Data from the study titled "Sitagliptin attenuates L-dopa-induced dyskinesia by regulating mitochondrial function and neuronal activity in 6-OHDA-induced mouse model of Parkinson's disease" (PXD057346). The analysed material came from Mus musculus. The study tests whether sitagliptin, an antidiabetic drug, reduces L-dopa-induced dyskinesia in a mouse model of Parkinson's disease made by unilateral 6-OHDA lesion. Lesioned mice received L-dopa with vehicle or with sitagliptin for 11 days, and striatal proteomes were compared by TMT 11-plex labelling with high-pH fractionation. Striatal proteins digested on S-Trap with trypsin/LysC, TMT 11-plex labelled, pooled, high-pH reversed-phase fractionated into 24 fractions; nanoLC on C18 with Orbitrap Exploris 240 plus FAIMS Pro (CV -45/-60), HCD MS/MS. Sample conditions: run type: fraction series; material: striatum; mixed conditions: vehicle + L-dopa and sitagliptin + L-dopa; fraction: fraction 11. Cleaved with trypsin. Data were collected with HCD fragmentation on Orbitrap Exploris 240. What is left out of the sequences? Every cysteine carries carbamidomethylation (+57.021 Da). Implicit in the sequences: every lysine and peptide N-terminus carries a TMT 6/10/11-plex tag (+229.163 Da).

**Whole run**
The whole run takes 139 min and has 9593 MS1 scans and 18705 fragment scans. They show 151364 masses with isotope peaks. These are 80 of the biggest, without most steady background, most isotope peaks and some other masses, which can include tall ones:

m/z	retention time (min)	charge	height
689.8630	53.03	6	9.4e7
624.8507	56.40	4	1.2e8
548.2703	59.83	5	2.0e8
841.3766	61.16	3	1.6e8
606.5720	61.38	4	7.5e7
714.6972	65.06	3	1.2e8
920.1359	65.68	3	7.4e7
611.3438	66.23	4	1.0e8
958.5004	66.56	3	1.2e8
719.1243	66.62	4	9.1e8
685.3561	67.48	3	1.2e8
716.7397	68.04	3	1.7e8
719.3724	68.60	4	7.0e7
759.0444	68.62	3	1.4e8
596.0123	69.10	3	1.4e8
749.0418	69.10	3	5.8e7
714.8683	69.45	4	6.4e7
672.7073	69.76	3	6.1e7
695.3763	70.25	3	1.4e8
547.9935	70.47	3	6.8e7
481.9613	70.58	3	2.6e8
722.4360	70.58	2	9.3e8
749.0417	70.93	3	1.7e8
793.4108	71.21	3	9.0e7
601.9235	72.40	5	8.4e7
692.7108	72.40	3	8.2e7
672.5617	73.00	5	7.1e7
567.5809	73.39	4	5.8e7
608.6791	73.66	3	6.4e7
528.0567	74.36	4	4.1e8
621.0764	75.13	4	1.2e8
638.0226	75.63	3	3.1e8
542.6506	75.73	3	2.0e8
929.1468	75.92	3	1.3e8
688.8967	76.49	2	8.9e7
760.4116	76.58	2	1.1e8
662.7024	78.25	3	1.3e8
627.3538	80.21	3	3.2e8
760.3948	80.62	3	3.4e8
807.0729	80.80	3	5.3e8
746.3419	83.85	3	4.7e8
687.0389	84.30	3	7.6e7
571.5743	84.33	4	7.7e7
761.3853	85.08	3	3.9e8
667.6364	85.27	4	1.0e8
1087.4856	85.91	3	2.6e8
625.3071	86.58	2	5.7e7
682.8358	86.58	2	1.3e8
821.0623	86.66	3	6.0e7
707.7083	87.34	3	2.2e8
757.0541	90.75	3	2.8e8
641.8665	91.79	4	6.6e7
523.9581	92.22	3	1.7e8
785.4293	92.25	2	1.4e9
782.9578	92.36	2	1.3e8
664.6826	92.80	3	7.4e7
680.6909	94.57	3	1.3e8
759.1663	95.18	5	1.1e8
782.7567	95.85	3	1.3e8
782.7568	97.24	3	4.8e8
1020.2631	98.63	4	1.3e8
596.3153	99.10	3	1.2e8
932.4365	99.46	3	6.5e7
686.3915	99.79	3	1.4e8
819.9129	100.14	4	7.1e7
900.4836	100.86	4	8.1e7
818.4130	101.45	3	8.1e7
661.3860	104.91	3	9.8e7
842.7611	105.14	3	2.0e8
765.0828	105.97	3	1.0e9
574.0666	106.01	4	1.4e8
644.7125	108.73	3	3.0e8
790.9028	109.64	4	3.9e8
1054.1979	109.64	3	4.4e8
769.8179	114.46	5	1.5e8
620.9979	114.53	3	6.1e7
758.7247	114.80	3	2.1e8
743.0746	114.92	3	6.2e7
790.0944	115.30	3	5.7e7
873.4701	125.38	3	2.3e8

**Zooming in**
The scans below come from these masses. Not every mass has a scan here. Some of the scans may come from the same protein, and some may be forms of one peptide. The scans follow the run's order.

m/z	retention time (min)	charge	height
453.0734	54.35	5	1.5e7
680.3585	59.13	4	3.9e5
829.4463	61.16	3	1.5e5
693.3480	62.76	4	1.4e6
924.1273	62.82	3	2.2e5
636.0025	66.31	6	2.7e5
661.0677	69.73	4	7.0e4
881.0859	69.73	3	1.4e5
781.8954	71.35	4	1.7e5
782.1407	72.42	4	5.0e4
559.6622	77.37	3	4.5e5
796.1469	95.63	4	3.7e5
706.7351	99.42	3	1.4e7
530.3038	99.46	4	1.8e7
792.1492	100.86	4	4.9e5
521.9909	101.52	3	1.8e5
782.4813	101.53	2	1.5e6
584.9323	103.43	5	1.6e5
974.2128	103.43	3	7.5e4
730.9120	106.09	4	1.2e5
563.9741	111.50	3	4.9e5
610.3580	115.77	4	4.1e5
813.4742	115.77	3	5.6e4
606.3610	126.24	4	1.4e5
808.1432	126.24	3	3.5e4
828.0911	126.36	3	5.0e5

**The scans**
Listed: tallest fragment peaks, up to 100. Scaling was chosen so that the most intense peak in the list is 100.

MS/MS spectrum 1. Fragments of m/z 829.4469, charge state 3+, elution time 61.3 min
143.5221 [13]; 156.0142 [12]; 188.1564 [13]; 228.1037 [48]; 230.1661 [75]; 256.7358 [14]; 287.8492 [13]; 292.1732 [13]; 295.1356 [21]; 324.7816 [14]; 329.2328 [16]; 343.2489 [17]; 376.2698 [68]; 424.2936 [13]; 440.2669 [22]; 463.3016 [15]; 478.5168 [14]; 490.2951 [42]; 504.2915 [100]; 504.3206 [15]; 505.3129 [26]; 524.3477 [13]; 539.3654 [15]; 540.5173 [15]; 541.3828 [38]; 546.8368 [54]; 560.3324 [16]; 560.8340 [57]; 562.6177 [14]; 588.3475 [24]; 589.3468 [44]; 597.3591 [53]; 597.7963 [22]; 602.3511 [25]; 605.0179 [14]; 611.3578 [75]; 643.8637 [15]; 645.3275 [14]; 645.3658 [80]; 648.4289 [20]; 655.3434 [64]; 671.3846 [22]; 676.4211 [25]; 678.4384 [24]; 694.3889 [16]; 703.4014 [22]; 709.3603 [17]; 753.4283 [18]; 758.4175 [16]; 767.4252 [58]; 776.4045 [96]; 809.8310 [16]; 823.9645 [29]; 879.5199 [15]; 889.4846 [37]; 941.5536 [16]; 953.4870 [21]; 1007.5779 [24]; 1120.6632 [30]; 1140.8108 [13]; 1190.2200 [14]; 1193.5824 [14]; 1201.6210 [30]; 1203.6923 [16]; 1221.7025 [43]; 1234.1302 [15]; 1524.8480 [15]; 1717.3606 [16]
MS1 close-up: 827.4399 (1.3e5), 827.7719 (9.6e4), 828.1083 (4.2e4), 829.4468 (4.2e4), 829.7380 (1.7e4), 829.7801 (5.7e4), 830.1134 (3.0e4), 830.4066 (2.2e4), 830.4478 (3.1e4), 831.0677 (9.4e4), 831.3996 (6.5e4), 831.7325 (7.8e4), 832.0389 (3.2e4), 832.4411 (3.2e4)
Proposed sequence: YKEQLTPSQLMGM[Oxidation]EK - 98%
Source protein: Transcription factor A, mitochondrial (Tfam, P40630)
Assigned peaks: 376.2698 is y1 +K; 505.3129 is y2 +E; 709.3603 is y4 +GM[Oxidation]; 953.4870 is y6 +LM; 879.5199 is b3 +YKE; 440.2669 is b3 2+; 1007.5779 is b4 +Q; 504.2915 is b4 2+; 1120.6632 is b5 +L; 560.8340 is b5 2+; 1221.7025 is b6 +T; 611.3578 is b6 2+; 703.4014 is b8 2+ +PS; 767.4252 is b9 2+ +Q; 823.9645 is b10 2+ +L; 889.4846 is b11 2+ +M; 588.3475 is y3-CH4SO; 645.3658 is y4-CH4SO; 776.4045 is y5-CH4SO; 1201.6210 is y9-CH4SO; 1203.6923 is b6-H2O; 602.3511 is b6-H2O 2+; 694.3889 is b8-H2O 2+; 758.4175 is b9-H2O 2+; 230.1661 is whole tag

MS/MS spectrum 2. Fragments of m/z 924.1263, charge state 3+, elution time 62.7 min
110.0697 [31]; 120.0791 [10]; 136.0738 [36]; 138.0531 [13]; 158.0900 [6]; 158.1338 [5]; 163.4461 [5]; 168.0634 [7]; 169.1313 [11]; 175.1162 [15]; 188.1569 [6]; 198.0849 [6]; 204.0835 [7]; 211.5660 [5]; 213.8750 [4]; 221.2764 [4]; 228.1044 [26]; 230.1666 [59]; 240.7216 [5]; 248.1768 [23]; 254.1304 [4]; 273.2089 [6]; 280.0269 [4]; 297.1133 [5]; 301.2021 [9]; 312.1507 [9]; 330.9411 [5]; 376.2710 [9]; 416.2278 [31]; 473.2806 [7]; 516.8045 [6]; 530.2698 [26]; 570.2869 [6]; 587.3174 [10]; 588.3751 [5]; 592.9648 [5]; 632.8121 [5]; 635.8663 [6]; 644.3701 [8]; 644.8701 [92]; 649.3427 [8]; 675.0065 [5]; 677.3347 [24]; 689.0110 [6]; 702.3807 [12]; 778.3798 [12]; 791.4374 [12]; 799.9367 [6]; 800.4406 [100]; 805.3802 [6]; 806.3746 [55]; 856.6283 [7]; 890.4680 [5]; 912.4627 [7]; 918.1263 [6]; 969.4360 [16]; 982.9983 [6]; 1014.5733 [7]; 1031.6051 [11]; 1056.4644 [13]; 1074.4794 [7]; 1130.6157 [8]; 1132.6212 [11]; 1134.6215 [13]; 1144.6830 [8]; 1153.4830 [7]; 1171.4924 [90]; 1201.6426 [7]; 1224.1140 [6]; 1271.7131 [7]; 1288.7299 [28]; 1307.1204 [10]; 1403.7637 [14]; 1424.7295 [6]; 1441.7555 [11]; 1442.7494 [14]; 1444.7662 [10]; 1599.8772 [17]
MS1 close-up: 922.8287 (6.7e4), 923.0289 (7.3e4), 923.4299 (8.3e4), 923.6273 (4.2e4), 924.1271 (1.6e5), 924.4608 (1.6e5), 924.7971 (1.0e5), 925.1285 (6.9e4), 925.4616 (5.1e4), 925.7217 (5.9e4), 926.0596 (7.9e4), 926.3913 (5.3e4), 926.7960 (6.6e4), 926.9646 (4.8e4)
Proposed sequence: ADNFEYSDPVDGSISKNQGLR - 99%
Source protein: Phosphoglucomutase-1 (Pgm1, Q9D0F9)
Assigned peaks: 175.1162 is y1 +R; 473.2806 is y4 +QGL; 587.3174 is y5 +N; 1031.6051 is y7 +SK; 1144.6830 is y8 +I; 1288.7299 is y10 +GS; 644.8701 is y10 2+; 1403.7637 is y11 +D; 702.3807 is y11 2+; 1599.8772 is y13 +PV; 800.4406 is y13 2+; 982.9983 is y16 2+ +YSD; 301.2021 is b1 +A; 416.2278 is b2 +D; 530.2698 is b3 +N; 677.3347 is b4 +F; 806.3746 is b5 +E; 969.4360 is b6 +Y; 1056.4644 is b7 +S; 1171.4924 is b8 +D; 158.0900 is y1-NH3; 570.2869 is y5-NH3; 1014.5733 is y7-NH3; 1271.7131 is y10-NH3; 635.8663 is y10-H2O 2+; 791.4374 is y13-H2O 2+; 1153.4830 is b8-H2O; 273.2089 is a1; 649.3427 is a4; 778.3798 is a5; 918.1263 is precursor-H2O 3+; 312.1507 is internal DPV; 120.0791 is immonium F; 136.0738 is immonium Y; 230.1666 is whole tag

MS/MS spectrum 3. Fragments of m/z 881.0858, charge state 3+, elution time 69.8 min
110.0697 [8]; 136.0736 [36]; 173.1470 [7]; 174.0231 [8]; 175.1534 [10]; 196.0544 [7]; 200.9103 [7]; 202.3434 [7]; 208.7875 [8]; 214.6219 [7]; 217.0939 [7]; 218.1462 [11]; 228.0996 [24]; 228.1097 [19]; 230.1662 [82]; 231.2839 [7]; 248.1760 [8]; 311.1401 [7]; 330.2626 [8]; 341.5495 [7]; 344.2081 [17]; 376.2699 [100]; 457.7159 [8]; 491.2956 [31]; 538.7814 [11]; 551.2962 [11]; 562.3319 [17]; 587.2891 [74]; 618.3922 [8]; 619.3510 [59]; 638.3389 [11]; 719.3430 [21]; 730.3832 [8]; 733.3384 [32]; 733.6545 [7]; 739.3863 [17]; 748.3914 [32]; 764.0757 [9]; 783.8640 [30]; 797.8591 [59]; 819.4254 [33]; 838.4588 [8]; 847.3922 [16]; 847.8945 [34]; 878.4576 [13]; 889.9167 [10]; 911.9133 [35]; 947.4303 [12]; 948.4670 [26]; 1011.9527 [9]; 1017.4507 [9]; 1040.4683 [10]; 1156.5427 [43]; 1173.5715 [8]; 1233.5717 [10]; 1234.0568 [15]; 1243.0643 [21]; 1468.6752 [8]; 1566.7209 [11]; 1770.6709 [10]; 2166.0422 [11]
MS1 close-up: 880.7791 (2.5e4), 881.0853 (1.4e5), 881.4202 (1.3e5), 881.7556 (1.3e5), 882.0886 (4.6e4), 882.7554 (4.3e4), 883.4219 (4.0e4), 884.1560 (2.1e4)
Proposed sequence: NFFTRYDYEEVEAEGAN[Deamidated]K - 99%
Source protein: Phosphoglucomutase-1 (Pgm1, Q9D0F9)
Assigned peaks: 376.2699 is y1 +K; 491.2956 is y2 +N[Deamidated]; 562.3319 is y3 +A; 619.3510 is y4 +G; 748.3914 is y5 +E; 819.4254 is y6 +A; 948.4670 is y7 +E; 1468.6752 is y11; 344.2081 is b1 +N; 638.3389 is b3 +FF; 739.3863 is b4 +T; 1173.5715 is b7 +RYD; 587.2891 is b7 2+; 733.3384 is b9 2+ +YE; 797.8591 is b10 2+ +E; 847.3922 is b11 2+ +V; 911.9133 is b12 2+ +E; 947.4303 is b13 2+ +A; 1011.9527 is b14 2+ +E; 1040.4683 is b15 2+ +G; 730.3832 is y5-H2O; 878.4576 is b5-NH3; 1156.5427 is b7-NH3; 136.0736 is immonium Y; 230.1662 is whole tag

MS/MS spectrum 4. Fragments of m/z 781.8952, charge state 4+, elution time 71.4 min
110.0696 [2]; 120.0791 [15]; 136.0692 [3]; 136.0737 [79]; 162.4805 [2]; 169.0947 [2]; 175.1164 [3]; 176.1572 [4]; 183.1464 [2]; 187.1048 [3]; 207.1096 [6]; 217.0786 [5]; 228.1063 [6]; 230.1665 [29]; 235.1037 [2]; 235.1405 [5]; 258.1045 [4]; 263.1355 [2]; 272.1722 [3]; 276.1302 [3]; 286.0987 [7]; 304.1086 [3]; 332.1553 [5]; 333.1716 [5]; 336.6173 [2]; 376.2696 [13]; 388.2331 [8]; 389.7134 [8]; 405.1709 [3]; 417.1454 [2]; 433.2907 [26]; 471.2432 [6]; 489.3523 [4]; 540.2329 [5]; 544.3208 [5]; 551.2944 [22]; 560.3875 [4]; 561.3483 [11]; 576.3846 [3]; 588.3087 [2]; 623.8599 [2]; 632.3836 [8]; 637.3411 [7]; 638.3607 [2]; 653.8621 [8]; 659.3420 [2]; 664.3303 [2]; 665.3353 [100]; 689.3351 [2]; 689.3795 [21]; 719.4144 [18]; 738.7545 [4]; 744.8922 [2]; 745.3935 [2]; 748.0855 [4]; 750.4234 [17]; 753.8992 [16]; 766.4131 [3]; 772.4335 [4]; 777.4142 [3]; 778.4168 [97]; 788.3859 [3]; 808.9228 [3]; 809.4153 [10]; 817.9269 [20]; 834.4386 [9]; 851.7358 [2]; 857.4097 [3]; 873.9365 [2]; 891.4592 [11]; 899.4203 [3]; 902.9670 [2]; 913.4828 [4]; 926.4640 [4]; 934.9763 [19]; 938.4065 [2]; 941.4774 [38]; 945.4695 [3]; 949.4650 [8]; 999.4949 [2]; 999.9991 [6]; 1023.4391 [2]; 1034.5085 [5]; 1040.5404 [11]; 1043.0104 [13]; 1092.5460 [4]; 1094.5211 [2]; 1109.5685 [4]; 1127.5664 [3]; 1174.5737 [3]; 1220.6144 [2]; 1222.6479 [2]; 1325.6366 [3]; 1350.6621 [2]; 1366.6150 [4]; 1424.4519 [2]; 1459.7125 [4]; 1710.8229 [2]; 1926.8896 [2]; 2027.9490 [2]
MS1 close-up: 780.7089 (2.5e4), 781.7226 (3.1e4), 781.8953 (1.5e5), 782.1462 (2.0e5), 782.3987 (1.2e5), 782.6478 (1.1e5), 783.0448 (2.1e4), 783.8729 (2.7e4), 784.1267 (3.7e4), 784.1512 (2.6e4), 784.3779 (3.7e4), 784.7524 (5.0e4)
Proposed sequence: SAYNIYVSESFQEAKDDSAQGK - 99%
Source protein: Transcription factor A, mitochondrial (Tfam, P40630)
Assigned peaks: 376.2696 is y1 +K; 433.2907 is y2 +G; 561.3483 is y3 +Q; 632.3836 is y4 +A; 719.4144 is y5 +S; 834.4386 is y6 +D; 949.4650 is y7 +D; 653.8621 is y8 2+ +K; 689.3795 is y9 2+ +A; 753.8992 is y10 2+ +E; 817.9269 is y11 2+ +Q; 891.4592 is y12 2+ +F; 934.9763 is y13 2+ +S; 999.4949 is y14 2+ +E; 1043.0104 is y15 2+ +S; 1092.5460 is y16 2+ +V; 388.2331 is b2 +SA; 551.2944 is b3 +Y; 665.3353 is b4 +N; 778.4168 is b5 +I; 941.4774 is b6 +Y; 1040.5404 is b7 +V; 1127.5664 is b8 +S; 544.3208 is y3-NH3; 744.8922 is y10-H2O 2+; 745.3935 is y10-NH3 2+; 808.9228 is y11-H2O 2+; 809.4153 is y11-NH3 2+; 926.4640 is y13-NH3 2+; 1034.5085 is y15-NH3 2+; 1109.5685 is b8-H2O; 1325.6366 is b10-H2O; 637.3411 is a4; 750.4234 is a5; 913.4828 is a6; 169.0947 is internal VS-H2O; 187.1048 is internal VS; 207.1096 is internal AY-CO; 217.0786 is internal SE; 235.1037 is internal AY; 235.1405 is internal YV-CO; 258.1045 is internal QE; 263.1355 is internal YV; 276.1302 is internal FQ; 286.0987 is internal SES-H2O; 304.1086 is internal SES; 405.1709 is internal FQE; 588.3087 is internal KDD; 659.3420 is internal AKDD; 120.0791 is immonium F; 136.0737 is immonium Y; 230.1665 is whole tag

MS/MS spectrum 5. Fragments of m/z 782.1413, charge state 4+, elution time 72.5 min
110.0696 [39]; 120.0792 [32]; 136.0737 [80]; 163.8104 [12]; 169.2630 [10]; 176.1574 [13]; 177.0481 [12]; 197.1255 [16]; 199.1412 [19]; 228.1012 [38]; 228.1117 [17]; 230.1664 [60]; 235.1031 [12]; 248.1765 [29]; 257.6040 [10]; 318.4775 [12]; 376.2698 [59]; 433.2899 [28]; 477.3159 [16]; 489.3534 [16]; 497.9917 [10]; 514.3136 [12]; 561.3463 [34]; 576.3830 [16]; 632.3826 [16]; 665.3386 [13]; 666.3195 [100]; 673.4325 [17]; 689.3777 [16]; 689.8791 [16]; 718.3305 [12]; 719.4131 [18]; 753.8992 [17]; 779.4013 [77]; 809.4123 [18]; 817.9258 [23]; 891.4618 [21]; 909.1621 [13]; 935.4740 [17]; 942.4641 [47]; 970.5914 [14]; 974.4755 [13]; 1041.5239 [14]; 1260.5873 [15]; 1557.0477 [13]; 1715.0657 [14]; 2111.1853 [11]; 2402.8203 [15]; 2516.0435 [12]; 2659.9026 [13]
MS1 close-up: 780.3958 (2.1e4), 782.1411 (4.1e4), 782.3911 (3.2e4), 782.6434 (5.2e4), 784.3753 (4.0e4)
Relative to scan 4, the neutral mass is about 0.98 Da heavier. The peaks in common include scan 4's y2, y3, y4, y5, y9 2+, y10 2+, y11 2+ and y12 2+. Shifted by that mass: scan 4's b4 to 666.3195, b5 to 779.4013, b6 to 942.4641, b7 to 1041.5239.
Proposed sequence: SAYN[Deamidated]IYVSESFQEAKDDSAQGK - 95%
Source protein: Transcription factor A, mitochondrial (Tfam, P40630)
Assigned peaks: 376.2698 is y1 +K; 433.2899 is y2 +G; 561.3463 is y3 +Q; 632.3826 is y4 +A; 719.4131 is y5 +S; 689.3777 is y9 2+; 753.8992 is y10 2+ +E; 817.9258 is y11 2+ +Q; 891.4618 is y12 2+ +F; 666.3195 is b4; 779.4013 is b5 +I; 942.4641 is b6 +Y; 1041.5239 is b7 +V; 809.4123 is y11-NH3 2+; 235.1031 is internal AY; 120.0792 is immonium F; 136.0737 is immonium Y; 230.1664 is whole tag; 689.8791 is y9 2+ 13C

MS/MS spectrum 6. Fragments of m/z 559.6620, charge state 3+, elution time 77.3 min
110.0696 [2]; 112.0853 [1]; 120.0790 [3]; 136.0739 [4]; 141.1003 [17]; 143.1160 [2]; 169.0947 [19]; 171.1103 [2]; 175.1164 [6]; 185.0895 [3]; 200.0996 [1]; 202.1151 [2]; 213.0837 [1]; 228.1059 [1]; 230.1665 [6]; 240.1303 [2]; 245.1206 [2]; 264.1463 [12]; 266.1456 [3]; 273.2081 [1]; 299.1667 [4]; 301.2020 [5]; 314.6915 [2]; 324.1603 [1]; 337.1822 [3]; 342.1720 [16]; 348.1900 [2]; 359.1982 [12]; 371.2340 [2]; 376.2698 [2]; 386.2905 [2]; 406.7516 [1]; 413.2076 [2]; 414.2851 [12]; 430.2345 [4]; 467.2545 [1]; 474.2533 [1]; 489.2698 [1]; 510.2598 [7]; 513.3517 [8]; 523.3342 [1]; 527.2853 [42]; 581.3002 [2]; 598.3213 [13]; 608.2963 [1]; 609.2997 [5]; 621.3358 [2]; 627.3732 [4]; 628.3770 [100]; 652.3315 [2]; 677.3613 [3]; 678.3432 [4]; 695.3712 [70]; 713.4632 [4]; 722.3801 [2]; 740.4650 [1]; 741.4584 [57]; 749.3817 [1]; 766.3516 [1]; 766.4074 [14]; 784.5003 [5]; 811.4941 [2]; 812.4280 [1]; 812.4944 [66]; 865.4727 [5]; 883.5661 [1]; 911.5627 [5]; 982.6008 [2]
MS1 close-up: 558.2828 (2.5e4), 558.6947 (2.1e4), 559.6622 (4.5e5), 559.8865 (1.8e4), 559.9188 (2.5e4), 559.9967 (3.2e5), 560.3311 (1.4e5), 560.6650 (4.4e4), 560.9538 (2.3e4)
Proposed sequence: ALVDLAVAPAPAPSR - 99%
Source protein: Protein HGH1 homolog (Hgh1, Q8C3I8)
Assigned peaks: 175.1164 is y1 +R; 359.1982 is y3 +PS; 430.2345 is y4 +A; 527.2853 is y5 +P; 264.1463 is y5 2+; 598.3213 is y6 +A; 695.3712 is y7 +P; 348.1900 is y7 2+; 766.4074 is y8 +A; 865.4727 is y9 +V; 301.2020 is b1 +A; 414.2851 is b2 +L; 513.3517 is b3 +V; 628.3770 is b4 +D; 741.4584 is b5 +L; 812.4944 is b6 +A; 911.5627 is b7 +V; 982.6008 is b8 +A; 245.1206 is y2-NH3; 342.1720 is y3-NH3; 413.2076 is y4-NH3; 510.2598 is y5-NH3; 581.3002 is y6-NH3; 677.3613 is y7-H2O; 678.3432 is y7-NH3; 749.3817 is y8-NH3; 273.2081 is a1; 386.2905 is a2; 713.4632 is a5; 784.5003 is a6; 883.5661 is a7; 141.1003 is internal AP-CO; 143.1160 is internal AV-CO; 169.0947 is internal AP; 171.1103 is internal AV; 185.0895 is internal PS; 240.1303 is internal APA; 266.1456 is internal PAP; 337.1822 is internal APAP; 112.0853 is immonium R-NH3; 230.1665 is whole tag

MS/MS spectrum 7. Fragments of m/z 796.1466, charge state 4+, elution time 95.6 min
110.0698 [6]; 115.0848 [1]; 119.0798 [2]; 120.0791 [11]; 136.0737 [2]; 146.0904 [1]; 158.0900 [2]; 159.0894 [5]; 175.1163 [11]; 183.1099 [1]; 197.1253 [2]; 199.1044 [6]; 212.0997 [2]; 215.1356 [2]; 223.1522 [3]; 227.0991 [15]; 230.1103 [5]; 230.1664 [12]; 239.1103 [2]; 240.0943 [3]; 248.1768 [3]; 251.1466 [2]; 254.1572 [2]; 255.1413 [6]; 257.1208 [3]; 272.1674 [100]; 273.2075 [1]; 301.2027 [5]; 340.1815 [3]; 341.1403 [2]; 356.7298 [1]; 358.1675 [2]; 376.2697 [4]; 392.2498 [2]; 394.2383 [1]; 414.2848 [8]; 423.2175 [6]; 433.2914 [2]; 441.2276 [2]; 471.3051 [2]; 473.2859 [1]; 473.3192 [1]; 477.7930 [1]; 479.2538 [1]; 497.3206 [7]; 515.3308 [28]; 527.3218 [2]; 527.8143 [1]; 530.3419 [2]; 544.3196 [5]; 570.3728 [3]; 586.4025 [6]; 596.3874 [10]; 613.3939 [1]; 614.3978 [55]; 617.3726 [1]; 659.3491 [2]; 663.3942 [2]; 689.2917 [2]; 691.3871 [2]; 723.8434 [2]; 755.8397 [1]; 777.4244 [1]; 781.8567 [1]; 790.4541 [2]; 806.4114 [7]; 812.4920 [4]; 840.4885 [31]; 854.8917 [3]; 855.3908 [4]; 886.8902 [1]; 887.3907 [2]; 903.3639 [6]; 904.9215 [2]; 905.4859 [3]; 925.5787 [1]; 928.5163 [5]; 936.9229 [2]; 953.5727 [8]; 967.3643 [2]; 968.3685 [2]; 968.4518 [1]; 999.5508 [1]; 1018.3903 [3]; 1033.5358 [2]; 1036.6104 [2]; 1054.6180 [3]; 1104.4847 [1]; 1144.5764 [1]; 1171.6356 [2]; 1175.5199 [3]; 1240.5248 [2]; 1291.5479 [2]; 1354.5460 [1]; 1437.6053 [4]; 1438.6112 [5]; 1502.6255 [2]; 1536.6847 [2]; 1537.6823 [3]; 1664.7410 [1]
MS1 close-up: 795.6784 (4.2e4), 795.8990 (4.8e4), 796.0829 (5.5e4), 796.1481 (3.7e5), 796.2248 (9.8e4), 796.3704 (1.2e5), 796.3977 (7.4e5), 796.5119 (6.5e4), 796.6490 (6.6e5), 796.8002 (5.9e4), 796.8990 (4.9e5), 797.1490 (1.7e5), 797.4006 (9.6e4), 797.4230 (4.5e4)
Proposed sequence: ALTVPELTQQVFDAKN[Deamidated]MM[Oxidation]AACDPR - 55%; ALTVPELTQQVFDAKN[Deamidated]M[Oxidation]MAACDPR - 40%
Source protein: Tubulin beta-5 chain (Tubb5, P99024)
Assigned peaks, assuming the first: 175.1163 is y1 +R; 272.1674 is y2 +P; 689.2917 is y6; 967.3643 is y8 +MM[Oxidation]; 755.8397 is y11 2+ +AKN[Deamidated]; 886.8902 is y13 2+ +FD; 301.2027 is b1 +A; 414.2848 is b2 +L; 515.3308 is b3 +T; 614.3978 is b4 +V; 840.4885 is b6 +PE; 953.5727 is b7 +L; 1054.6180 is b8 +T; 158.0900 is y1-NH3; 254.1572 is y2-H2O; 255.1413 is y2-NH3; 903.3639 is y8-CH4SO; 1018.3903 is y9-CH4SO; 723.8434 is y11-CH4SO 2+; 854.8917 is y13-CH4SO 2+; 497.3206 is b3-H2O; 596.3874 is b4-H2O; 1036.6104 is b8-H2O; 273.2075 is a1; 586.4025 is a4; 812.4920 is a6; 925.5787 is a7; 197.1253 is internal VP; 199.1044 is internal PE-CO; 212.0997 is internal TQ-H2O; 215.1356 is internal LT; 227.0991 is internal PE; 230.1103 is internal TQ; 257.1208 is internal QQ; 340.1815 is internal PEL; 358.1675 is internal TQQ; 441.2276 is internal PELT; 473.2859 is internal KN[Deamidated]; 544.3196 is internal DAK; 659.3491 is internal DAKN[Deamidated]; 691.3871 is internal FDAK; 120.0791 is immonium F; 230.1664 is whole tag; 855.3908 is y13-CH4SO 2+ 13C; 887.3907 is y13 2+ 13C; 968.3685 is y8 13C

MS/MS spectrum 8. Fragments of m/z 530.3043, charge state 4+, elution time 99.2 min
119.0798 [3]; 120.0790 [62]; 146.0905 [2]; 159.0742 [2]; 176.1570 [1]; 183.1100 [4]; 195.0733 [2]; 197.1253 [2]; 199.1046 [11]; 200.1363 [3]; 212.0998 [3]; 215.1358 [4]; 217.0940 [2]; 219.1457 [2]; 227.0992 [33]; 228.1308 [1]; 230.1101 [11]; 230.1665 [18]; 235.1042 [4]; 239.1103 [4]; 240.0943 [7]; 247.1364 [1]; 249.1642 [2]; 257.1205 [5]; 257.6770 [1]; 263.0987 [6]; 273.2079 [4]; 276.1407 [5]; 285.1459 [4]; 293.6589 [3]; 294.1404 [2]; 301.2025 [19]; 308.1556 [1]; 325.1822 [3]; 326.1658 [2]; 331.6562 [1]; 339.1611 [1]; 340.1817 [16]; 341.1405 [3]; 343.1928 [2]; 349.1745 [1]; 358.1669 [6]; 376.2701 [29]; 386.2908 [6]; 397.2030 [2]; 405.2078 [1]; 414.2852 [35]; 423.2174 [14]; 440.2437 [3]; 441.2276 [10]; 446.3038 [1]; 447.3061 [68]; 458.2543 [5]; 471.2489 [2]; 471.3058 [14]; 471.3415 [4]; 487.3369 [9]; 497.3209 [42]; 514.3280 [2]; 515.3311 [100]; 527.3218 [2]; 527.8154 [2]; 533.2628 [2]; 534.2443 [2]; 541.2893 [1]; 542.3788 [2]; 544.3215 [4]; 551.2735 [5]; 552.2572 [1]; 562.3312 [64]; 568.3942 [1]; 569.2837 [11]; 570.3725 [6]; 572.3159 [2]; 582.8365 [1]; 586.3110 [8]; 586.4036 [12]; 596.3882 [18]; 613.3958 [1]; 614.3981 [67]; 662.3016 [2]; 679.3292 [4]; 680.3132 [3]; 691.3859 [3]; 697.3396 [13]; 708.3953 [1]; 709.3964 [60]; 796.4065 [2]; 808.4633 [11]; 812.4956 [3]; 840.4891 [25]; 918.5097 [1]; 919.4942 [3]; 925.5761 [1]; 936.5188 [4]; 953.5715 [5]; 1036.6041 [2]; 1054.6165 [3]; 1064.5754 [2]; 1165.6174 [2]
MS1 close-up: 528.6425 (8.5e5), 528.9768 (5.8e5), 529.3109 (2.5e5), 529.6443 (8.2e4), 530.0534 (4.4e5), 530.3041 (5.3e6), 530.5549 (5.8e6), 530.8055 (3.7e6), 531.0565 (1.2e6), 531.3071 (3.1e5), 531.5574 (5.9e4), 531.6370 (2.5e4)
Proposed sequence: ALTVPELTQQVFDAK - 99%
Source protein: Tubulin beta-5 chain (Tubb5, P99024)
Assigned peaks: 376.2701 is y1 +K; 447.3061 is y2 +A; 562.3312 is y3 +D; 709.3964 is y4 +F; 808.4633 is y5 +V; 936.5188 is y6 +Q; 1064.5754 is y7 +Q; 1165.6174 is y8 +T; 301.2025 is b1 +A; 414.2852 is b2 +L; 515.3311 is b3 +T; 614.3981 is b4 +V; 840.4891 is b6 +PE; 953.5715 is b7 +L; 1054.6165 is b8 +T; 544.3215 is y3-H2O; 691.3859 is y4-H2O; 918.5097 is y6-H2O; 919.4942 is y6-NH3; 497.3209 is b3-H2O; 596.3882 is b4-H2O; 1036.6041 is b8-H2O; 273.2079 is a1; 386.2908 is a2; 487.3369 is a3; 586.4036 is a4; 812.4956 is a6; 925.5761 is a7; 197.1253 is internal VP; 199.1046 is internal PE-CO; 200.1363 is internal QV-CO; 212.0998 is internal TQ-H2O; 215.1358 is internal LT; 227.0992 is internal PE; 228.1308 is internal QV; 230.1101 is internal TQ; 235.1042 is internal FD-CO; 257.1205 is internal QQ; 263.0987 is internal FD; 308.1556 is internal VPE-H2O; 325.1822 is internal LTQ-H2O; 326.1658 is internal VPE; 340.1817 is internal PEL; 343.1928 is internal LTQ; 358.1669 is internal TQQ; 441.2276 is internal PELT; 471.2489 is internal LTQQ; 569.2837 is internal PELTQ; 697.3396 is internal PELTQQ; 120.0790 is immonium F; 230.1665 is whole tag

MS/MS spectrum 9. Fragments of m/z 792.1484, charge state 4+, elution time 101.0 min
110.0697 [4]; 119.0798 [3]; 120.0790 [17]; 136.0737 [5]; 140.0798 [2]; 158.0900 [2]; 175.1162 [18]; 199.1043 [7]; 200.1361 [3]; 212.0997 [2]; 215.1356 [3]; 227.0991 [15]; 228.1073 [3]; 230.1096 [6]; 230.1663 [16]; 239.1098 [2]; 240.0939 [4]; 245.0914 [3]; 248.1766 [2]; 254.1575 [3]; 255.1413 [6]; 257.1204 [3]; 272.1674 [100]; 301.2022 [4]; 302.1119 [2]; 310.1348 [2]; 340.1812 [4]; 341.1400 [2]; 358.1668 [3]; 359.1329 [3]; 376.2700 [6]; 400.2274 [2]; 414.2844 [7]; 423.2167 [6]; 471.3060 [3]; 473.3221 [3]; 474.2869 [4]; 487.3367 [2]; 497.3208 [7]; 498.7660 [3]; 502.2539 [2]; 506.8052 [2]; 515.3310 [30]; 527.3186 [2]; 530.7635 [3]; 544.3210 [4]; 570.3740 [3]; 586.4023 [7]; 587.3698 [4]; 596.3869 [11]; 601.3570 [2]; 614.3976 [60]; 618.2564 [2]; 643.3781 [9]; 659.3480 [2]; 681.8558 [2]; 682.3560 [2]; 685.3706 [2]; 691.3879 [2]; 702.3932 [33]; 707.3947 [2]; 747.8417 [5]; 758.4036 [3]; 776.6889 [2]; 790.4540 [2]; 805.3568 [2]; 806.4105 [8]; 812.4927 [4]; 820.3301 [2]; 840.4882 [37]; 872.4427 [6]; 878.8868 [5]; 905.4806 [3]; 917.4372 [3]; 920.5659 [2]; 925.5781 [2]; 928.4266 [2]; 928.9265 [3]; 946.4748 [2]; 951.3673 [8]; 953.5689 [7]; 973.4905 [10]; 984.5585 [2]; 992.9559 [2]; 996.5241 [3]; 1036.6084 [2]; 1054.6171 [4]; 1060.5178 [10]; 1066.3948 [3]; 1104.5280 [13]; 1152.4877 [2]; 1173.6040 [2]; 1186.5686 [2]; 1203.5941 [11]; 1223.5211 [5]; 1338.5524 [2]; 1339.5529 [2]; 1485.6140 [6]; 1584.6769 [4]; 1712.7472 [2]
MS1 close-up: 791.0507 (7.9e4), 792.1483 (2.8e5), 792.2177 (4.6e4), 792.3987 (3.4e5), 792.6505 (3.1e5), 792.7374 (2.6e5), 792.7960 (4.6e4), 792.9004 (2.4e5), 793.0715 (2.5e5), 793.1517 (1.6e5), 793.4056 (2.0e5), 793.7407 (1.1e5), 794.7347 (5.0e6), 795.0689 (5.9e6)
Relative to scan 8, the neutral mass is about 1047.38 Da heavier. The peaks in common include that scan's b1, b2, b3, b4, b6, b7 and b8.
Proposed sequence: ALTVPELTQQVFDAKN[Deamidated]MMAACDPR - 99%
Source protein: Tubulin beta-5 chain (Tubb5, P99024)
Assigned peaks: 175.1162 is y1 +R; 272.1674 is y2 +P; 618.2564 is y5 +ACD; 820.3301 is y7 +MA; 951.3673 is y8 +M; 1066.3948 is y9 +N[Deamidated]; 747.8417 is y11 2+ +AK; 805.3568 is y12 2+ +D; 878.8868 is y13 2+ +F; 928.4266 is y14 2+ +V; 301.2022 is b1 +A; 414.2844 is b2 +L; 515.3310 is b3 +T; 614.3976 is b4 +V; 840.4882 is b6 +PE; 953.5689 is b7 +L; 1054.6171 is b8 +T; 158.0900 is y1-NH3; 254.1575 is y2-H2O; 255.1413 is y2-NH3; 497.3208 is b3-H2O; 596.3869 is b4-H2O; 1036.6084 is b8-H2O; 487.3367 is a3; 586.4023 is a4; 812.4927 is a6; 925.5781 is a7; 199.1043 is internal PE-CO; 212.0997 is internal TQ-H2O; 215.1356 is internal LT; 227.0991 is internal PE; 230.1096 is internal TQ; 257.1204 is internal QQ; 340.1812 is internal PEL; 358.1668 is internal TQQ; 544.3210 is internal DAK; 659.3480 is internal DAKN[Deamidated]; 691.3879 is internal FDAK; 120.0790 is immonium F; 230.1663 is whole tag; 928.9265 is y14 2+ 13C

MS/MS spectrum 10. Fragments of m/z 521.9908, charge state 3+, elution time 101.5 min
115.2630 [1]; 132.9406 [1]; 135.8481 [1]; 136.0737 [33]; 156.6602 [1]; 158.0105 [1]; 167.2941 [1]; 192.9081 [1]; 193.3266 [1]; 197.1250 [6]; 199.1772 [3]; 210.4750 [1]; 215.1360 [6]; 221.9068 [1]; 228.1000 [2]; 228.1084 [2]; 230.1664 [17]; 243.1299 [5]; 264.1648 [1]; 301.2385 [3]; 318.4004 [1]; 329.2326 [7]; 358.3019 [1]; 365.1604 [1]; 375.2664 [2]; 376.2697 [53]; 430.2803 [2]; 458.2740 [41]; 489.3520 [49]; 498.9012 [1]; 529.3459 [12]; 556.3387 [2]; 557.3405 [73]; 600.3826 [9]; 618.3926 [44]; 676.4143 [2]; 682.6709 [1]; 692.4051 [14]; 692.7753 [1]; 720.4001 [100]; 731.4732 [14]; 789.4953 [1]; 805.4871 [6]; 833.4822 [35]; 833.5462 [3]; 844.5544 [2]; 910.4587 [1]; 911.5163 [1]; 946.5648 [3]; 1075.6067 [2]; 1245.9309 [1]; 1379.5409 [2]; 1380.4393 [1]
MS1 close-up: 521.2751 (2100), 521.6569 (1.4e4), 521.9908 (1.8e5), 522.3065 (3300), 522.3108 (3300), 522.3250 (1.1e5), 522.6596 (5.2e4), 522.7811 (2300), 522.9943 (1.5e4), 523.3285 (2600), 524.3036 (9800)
Proposed sequence: VEVYLLELK - 99%
Source protein: Ubiquitin carboxyl-terminal hydrolase 4 (Usp4, P35123)
Assigned peaks: 376.2697 is y1 +K; 489.3520 is y2 +L; 618.3926 is y3 +E; 731.4732 is y4 +L; 844.5544 is y5 +L; 329.2326 is b1 +V; 458.2740 is b2 +E; 557.3405 is b3 +V; 720.4001 is b4 +Y; 833.4822 is b5 +L; 946.5648 is b6 +L; 1075.6067 is b7 +E; 600.3826 is y3-H2O; 301.2385 is a1; 430.2803 is a2; 529.3459 is a3; 692.4051 is a4; 805.4871 is a5; 215.1360 is internal LE-CO; 243.1299 is internal LE; 136.0737 is immonium Y; 230.1664 is whole tag

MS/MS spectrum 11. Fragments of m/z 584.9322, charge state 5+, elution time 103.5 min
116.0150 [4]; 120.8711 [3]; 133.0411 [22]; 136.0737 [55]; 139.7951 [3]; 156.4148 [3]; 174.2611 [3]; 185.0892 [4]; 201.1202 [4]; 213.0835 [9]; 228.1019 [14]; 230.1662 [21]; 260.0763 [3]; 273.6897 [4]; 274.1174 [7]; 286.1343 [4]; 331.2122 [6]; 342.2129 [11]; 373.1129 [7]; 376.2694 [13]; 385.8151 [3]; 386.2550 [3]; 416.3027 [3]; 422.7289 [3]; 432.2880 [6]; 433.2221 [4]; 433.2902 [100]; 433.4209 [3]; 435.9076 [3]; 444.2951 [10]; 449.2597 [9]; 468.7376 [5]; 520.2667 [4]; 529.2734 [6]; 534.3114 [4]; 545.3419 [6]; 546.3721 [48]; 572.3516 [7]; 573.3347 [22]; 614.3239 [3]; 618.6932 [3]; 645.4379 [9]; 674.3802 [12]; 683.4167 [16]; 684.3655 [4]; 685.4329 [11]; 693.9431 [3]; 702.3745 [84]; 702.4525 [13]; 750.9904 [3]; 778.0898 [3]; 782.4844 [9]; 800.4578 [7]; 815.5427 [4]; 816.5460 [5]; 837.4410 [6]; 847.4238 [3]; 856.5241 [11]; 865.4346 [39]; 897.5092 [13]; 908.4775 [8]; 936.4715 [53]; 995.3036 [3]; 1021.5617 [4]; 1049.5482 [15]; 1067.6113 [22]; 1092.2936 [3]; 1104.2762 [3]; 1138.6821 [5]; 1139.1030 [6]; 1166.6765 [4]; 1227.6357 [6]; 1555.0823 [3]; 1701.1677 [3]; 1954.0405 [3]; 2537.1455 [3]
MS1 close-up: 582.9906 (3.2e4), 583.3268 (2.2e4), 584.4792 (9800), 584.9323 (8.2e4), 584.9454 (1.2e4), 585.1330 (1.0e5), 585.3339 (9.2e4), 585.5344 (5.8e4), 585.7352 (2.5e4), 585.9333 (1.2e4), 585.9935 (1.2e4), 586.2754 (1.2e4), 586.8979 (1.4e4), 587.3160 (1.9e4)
Proposed sequence: TIEEYAICPDLKVDLGVLGK - 99%
Source protein: Phosphoglucomutase-1 (Pgm1, Q9D0F9)
Assigned peaks: 376.2694 is y1 +K; 433.2902 is y2 +G; 546.3721 is y3 +L; 273.6897 is y3 2+; 645.4379 is y4 +V; 702.4525 is y5 +G; 815.5427 is y6 +L; 693.9431 is y9 2+ +KVD; 856.5241 is y12 2+ +PDL; 331.2122 is b1 +T; 444.2951 is b2 +I; 573.3347 is b3 +E; 702.3745 is b4 +E; 865.4346 is b5 +Y; 936.4715 is b6 +A; 1049.5482 is b7 +I; 685.4329 is y5-NH3; 684.3655 is b4-H2O; 847.4238 is b5-H2O; 416.3027 is a2; 545.3419 is a3; 674.3802 is a4; 837.4410 is a5; 908.4775 is a6; 1021.5617 is a7; 185.0892 is internal PD-CO; 213.0835 is internal PD; 274.1174 is internal IC; 286.1343 is internal DLG; 373.1129 is internal CPD; 572.3516 is internal KVD; 683.4167 is internal PDLK; 782.4844 is internal PDLKV; 897.5092 is internal PDLKVD; 133.0411 is immonium C(cam); 136.0737 is immonium Y; 230.1662 is whole tag

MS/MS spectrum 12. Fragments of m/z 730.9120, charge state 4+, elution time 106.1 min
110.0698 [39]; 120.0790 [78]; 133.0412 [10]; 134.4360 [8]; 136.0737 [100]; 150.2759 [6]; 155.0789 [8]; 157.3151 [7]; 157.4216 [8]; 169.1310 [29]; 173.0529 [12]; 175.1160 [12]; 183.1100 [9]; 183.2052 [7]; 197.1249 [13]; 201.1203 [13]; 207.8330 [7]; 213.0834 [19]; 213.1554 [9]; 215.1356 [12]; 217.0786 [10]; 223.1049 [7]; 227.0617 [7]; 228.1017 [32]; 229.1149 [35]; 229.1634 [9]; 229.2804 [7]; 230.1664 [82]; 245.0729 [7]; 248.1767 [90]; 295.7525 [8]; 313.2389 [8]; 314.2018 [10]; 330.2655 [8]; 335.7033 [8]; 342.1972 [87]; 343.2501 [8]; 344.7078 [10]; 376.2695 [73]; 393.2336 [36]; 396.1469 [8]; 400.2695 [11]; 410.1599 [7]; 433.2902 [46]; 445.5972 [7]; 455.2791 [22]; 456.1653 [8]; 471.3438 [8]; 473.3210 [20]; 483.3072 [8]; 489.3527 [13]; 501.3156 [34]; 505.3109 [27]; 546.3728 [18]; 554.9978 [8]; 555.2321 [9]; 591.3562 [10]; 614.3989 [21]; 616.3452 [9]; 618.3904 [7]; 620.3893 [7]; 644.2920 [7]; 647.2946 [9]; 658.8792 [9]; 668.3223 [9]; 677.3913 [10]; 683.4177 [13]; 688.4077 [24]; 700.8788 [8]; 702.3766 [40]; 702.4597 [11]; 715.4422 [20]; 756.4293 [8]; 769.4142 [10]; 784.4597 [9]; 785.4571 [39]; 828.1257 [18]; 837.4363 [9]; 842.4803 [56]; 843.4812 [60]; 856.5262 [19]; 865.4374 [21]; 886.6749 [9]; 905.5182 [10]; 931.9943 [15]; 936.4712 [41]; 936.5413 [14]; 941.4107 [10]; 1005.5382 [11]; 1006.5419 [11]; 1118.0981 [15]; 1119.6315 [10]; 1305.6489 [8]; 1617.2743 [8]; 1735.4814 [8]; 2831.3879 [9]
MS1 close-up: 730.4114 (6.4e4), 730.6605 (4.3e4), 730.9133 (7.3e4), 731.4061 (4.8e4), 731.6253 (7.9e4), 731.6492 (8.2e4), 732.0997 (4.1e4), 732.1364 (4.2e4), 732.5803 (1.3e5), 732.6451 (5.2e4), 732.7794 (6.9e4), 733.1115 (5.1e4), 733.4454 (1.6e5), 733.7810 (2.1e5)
The same neutral mass as scan 11, in a different charge state, but 3 min later. The peaks in common include that scan's b4, b5, b6, y1, y2, y3, y5 and y12 2+.
Proposed sequence: TIEEYAICPDLKVDLGVLGK - 90%
Source protein: Phosphoglucomutase-1 (Pgm1, Q9D0F9)
Assigned peaks: 376.2695 is y1 +K; 433.2902 is y2 +G; 546.3728 is y3 +L; 702.4597 is y5 +GV; 856.5262 is y12 2+; 936.5413 is y13 2+ +C; 702.3766 is b4; 865.4374 is b5 +Y; 936.4712 is b6 +A; 837.4363 is a5; 683.4177 is internal PDLK; 133.0412 is immonium C(cam); 136.0737 is immonium Y; 230.1664 is whole tag

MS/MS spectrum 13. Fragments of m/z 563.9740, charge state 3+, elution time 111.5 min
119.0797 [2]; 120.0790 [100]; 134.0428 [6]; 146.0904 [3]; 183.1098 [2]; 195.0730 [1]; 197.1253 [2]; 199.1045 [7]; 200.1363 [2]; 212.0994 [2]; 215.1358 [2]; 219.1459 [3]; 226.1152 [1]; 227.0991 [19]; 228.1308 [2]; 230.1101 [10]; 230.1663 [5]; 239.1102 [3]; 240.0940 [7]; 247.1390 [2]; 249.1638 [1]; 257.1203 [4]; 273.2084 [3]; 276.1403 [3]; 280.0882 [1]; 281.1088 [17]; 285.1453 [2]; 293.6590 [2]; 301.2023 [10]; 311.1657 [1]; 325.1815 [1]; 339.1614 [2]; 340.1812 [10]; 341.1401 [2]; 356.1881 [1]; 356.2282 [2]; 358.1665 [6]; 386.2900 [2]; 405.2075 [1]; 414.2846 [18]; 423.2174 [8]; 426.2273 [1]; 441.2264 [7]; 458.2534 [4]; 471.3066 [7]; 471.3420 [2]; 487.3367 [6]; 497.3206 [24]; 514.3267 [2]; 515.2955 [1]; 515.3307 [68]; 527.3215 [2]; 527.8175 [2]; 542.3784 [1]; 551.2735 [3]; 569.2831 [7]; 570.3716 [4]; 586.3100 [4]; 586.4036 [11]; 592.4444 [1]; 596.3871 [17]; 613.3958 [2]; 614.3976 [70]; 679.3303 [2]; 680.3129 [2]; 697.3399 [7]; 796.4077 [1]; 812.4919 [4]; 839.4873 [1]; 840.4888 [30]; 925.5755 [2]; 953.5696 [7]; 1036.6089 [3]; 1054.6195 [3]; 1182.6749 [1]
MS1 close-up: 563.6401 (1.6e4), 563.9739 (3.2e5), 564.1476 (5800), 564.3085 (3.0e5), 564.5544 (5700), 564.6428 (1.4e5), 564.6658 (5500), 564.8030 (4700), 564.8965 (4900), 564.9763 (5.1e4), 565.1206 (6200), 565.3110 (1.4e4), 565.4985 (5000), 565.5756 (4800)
Against scan 8, this peptide measures about 428.29 Da lighter. The peaks in common include that scan's b1, b2, b3, b4, b6, b7 and b8. Moved by the same mass: that scan's y3 to 134.0428 (y1 here), y4 to 281.1088 (y2 here).
Proposed sequence: ALTVPELTQQVFD - 99%
Source protein: Tubulin beta-5 chain (Tubb5, P99024)
Assigned peaks: 134.0428 is y1 +D; 281.1088 is y2 +F; 301.2023 is b1 +A; 414.2846 is b2 +L; 515.3307 is b3 +T; 614.3976 is b4 +V; 840.4888 is b6 +PE; 953.5696 is b7 +L; 1054.6195 is b8 +T; 1182.6749 is b9 +Q; 497.3206 is b3-H2O; 596.3871 is b4-H2O; 1036.6089 is b8-H2O; 273.2084 is a1; 386.2900 is a2; 487.3367 is a3; 586.4036 is a4; 812.4919 is a6; 925.5755 is a7; 197.1253 is internal VP; 199.1045 is internal PE-CO; 200.1363 is internal QV-CO; 212.0994 is internal TQ-H2O; 215.1358 is internal LT; 219.1459 is internal VF-CO; 227.0991 is internal PE; 228.1308 is internal QV; 230.1101 is internal TQ; 247.1390 is internal VF; 257.1203 is internal QQ; 340.1812 is internal PEL; 356.1881 is internal QQV; 358.1665 is internal TQQ; 441.2264 is internal PELT; 569.2831 is internal PELTQ; 697.3399 is internal PELTQQ; 120.0790 is immonium F; 230.1663 is whole tag

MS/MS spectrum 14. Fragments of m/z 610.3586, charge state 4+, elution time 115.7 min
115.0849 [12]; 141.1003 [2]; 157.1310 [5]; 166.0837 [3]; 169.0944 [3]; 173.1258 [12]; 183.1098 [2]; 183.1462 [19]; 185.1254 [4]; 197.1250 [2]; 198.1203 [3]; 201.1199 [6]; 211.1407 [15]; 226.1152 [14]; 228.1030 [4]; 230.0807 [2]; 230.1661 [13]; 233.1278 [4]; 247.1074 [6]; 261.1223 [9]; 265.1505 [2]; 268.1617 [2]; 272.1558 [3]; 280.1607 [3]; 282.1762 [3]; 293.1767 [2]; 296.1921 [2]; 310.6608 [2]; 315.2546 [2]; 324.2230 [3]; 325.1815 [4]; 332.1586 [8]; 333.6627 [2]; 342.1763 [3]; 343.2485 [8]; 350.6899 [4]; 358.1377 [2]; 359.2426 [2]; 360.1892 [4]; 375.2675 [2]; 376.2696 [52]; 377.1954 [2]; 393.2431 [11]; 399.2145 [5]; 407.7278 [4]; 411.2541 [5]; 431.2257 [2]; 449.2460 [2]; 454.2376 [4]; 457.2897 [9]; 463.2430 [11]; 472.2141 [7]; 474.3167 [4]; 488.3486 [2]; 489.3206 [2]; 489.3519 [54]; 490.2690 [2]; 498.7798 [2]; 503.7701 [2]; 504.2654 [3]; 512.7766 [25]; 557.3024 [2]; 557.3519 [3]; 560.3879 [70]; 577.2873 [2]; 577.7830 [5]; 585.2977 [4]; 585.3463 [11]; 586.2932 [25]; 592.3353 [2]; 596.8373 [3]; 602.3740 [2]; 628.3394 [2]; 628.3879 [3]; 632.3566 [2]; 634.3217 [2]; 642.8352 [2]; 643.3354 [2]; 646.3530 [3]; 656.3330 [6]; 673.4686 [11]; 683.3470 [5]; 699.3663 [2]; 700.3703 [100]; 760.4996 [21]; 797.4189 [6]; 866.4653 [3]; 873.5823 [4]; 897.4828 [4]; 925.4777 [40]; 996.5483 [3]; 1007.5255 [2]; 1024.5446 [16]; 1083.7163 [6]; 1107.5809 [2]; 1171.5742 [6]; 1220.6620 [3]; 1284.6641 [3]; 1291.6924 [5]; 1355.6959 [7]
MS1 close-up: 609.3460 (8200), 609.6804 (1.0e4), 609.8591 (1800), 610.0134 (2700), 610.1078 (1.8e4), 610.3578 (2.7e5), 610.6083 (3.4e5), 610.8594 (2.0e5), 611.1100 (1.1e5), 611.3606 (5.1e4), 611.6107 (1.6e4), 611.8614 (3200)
Proposed sequence: INQDPQVM[Oxidation]LAPLISIALK - 99%
Source protein: Phosphoglucomutase-1 (Pgm1, Q9D0F9)
Assigned peaks: 376.2696 is y1 +K; 489.3519 is y2 +L; 560.3879 is y3 +A; 673.4686 is y4 +I; 760.4996 is y5 +S; 873.5823 is y6 +I; 1083.7163 is y8 +PL; 343.2485 is b1 +I; 457.2897 is b2 +N; 585.3463 is b3 +Q; 700.3703 is b4 +D; 797.4189 is b5 +P; 925.4777 is b6 +Q; 1024.5446 is b7 +V; 1171.5742 is b8 +M[Oxidation]; 1284.6641 is b9 +L; 1355.6959 is b10 +A; 359.2426 is y1-NH3; 683.3470 is b4-NH3; 1007.5255 is b7-NH3; 1107.5809 is b8-CH4SO; 1220.6620 is b9-CH4SO; 1291.6924 is b10-CH4SO; 315.2546 is a1; 557.3519 is a3; 897.4828 is a6; 996.5483 is a7; 141.1003 is internal AP-CO; 157.1310 is internal LA-CO; 169.0944 is internal AP; 173.1258 is internal IS-CO; 183.1098 is internal IS-H2O; 183.1462 is internal PL-CO; 185.1254 is internal LA; 198.1203 is internal PQ-CO; 201.1199 is internal IS; 211.1407 is internal PL; 226.1152 is internal PQ; 233.1278 is internal M[Oxidation]L-CO; 247.1074 is internal VM[Oxidation]; 261.1223 is internal M[Oxidation]L; 272.1558 is internal SIA; 282.1762 is internal LAP; 324.2230 is internal PLI; 325.1815 is internal PQV; 332.1586 is internal M[Oxidation]LA; 360.1892 is internal VM[Oxidation]L; 411.2541 is internal PLIS; 431.2257 is internal VM[Oxidation]LA; 472.2141 is internal PQVM[Oxidation]; 585.2977 is internal PQVM[Oxidation]L; 656.3330 is internal PQVM[Oxidation]LA; 230.1661 is whole tag

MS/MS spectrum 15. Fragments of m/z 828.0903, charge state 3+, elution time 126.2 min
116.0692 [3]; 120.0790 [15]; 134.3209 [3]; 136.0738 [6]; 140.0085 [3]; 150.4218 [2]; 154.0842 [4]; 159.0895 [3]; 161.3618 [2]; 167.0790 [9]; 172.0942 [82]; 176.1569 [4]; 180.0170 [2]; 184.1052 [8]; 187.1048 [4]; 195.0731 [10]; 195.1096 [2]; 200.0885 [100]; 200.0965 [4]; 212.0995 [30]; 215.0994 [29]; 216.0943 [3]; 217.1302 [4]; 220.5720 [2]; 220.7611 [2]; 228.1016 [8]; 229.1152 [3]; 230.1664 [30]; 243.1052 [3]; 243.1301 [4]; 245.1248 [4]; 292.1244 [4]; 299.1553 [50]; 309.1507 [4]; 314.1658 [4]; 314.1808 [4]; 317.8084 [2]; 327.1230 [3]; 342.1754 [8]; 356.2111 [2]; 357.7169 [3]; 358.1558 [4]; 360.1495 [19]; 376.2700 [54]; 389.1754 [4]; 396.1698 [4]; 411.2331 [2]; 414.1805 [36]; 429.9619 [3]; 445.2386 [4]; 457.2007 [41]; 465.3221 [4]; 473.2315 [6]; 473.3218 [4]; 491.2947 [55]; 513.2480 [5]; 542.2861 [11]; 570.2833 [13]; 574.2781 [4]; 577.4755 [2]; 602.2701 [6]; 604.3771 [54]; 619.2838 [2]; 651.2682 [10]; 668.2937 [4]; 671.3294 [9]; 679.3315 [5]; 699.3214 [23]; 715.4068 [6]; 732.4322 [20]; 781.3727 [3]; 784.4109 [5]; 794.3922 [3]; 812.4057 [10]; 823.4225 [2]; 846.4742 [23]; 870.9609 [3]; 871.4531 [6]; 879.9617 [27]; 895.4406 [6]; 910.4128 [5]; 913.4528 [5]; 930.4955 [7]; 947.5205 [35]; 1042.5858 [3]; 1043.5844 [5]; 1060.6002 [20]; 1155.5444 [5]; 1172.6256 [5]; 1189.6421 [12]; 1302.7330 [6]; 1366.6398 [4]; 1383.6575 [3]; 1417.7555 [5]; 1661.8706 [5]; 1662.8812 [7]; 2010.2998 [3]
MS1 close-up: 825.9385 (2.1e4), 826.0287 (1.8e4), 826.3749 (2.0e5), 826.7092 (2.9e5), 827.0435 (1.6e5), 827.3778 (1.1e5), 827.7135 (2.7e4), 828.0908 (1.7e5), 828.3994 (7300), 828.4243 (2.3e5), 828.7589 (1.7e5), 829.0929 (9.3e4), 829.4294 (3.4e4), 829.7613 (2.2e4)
Proposed sequence: unknown

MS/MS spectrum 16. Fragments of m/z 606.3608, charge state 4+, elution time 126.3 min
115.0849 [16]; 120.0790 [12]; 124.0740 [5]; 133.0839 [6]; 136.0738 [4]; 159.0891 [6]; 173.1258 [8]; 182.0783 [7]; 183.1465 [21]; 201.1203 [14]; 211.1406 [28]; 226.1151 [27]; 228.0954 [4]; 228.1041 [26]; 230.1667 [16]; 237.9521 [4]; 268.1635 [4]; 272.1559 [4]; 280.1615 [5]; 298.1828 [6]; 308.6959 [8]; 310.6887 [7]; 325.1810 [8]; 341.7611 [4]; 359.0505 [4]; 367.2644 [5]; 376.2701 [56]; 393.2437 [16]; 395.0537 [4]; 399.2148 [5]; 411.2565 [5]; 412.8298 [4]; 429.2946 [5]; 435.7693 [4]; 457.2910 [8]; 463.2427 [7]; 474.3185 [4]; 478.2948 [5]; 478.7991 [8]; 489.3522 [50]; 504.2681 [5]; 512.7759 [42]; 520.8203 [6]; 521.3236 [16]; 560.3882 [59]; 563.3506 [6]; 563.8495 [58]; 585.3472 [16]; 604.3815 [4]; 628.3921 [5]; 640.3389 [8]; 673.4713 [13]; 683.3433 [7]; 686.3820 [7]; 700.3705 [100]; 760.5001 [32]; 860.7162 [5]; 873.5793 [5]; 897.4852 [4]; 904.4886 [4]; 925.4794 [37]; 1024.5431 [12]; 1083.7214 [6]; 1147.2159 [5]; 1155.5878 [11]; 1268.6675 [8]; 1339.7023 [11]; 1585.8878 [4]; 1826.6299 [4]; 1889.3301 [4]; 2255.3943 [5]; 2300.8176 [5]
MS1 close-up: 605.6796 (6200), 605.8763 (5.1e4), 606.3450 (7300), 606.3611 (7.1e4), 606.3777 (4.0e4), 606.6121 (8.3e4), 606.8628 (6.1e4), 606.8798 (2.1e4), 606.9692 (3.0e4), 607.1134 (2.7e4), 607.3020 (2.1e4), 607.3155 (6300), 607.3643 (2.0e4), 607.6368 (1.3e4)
Compared with scan 14, the neutral mass is about 15.99 Da lighter. Recurring here: that scan's b7, y1, y2, y3, y4, y5, y6 and y8. Shifted by that mass: scan 14's b8 to 1155.5878, b9 to 1268.6675, b10 to 1339.7023.
Proposed sequence: INQDPQVMLAPLISIALK - 99%
Source protein: Phosphoglucomutase-1 (Pgm1, Q9D0F9)
Assigned peaks: 376.2701 is y1 +K; 489.3522 is y2 +L; 560.3882 is y3 +A; 673.4713 is y4 +I; 760.5001 is y5 +S; 873.5793 is y6 +I; 1083.7214 is y8 +PL; 457.2910 is b2 +IN; 585.3472 is b3 +Q; 700.3705 is b4 +D; 925.4794 is b6 +PQ; 1024.5431 is b7 +V; 1155.5878 is b8 +M; 1268.6675 is b9 +L; 1339.7023 is b10 +A; 683.3433 is b4-NH3; 429.2946 is a2; 897.4852 is a6; 173.1258 is internal IS-CO; 183.1465 is internal PL-CO; 201.1203 is internal IS; 211.1406 is internal PL; 226.1151 is internal PQ; 272.1559 is internal SIA; 325.1810 is internal PQV; 411.2565 is internal PLIS; 640.3389 is internal PQVMLA; 230.1667 is whole tag

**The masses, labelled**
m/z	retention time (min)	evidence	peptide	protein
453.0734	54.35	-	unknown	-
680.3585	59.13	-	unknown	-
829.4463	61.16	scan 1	YKEQLTPSQLMGM[Oxidation]EK	Tfam
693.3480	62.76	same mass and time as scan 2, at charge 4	ADNFEYSDPVDGSISKNQGLR	Pgm1
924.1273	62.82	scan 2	ADNFEYSDPVDGSISKNQGLR	Pgm1
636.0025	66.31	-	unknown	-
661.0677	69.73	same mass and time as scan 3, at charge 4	NFFTRYDYEEVEAEGAN[Deamidated]K	Pgm1
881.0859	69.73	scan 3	NFFTRYDYEEVEAEGAN[Deamidated]K	Pgm1
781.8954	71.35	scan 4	SAYNIYVSESFQEAKDDSAQGK	Tfam
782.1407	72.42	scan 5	SAYN[Deamidated]IYVSESFQEAKDDSAQGK	Tfam
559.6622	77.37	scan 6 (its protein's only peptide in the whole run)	ALVDLAVAPAPAPSR	Hgh1 (rests on one peptide)
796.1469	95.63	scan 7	ALTVPELTQQVFDAKN[Deamidated]MM[Oxidation]AACDPR (site uncertain)	Tubb5
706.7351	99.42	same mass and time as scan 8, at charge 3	ALTVPELTQQVFDAK	Tubb5
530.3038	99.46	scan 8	ALTVPELTQQVFDAK	Tubb5
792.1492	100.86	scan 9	ALTVPELTQQVFDAKN[Deamidated]MMAACDPR	Tubb5
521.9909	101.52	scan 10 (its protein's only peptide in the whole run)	VEVYLLELK	Usp4 (rests on one peptide)
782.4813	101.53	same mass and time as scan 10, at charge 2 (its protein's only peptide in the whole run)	VEVYLLELK	Usp4 (rests on one peptide)
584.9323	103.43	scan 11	TIEEYAICPDLKVDLGVLGK	Pgm1
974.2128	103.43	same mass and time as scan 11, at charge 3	TIEEYAICPDLKVDLGVLGK	Pgm1
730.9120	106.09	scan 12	TIEEYAICPDLKVDLGVLGK	Pgm1
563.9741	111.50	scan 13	ALTVPELTQQVFD	Tubb5
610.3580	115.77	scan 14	INQDPQVM[Oxidation]LAPLISIALK	Pgm1
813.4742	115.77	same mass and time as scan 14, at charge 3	INQDPQVM[Oxidation]LAPLISIALK	Pgm1
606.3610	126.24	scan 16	INQDPQVMLAPLISIALK	Pgm1
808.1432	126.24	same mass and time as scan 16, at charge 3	INQDPQVMLAPLISIALK	Pgm1
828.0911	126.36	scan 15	unknown	-

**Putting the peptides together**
- Scans 1, 4 and 5: 2 peptides of Transcription factor A, mitochondrial (Tfam, P40630). These scans cover residues 116-130 and 159-180 of its 243 residues.
- Scans 2, 3, 11, 12, 14 and 16: 4 peptides of Phosphoglucomutase-1 (Pgm1, Q9D0F9). These scans cover residues 153-172, 423-440, 471-491 and 528-545 of its 562 residues.
- Scans 7, 8, 9 and 13: 3 peptides of Tubulin beta-5 chain (Tubb5, P99024). These scans cover residues 283-306 of its 444 residues.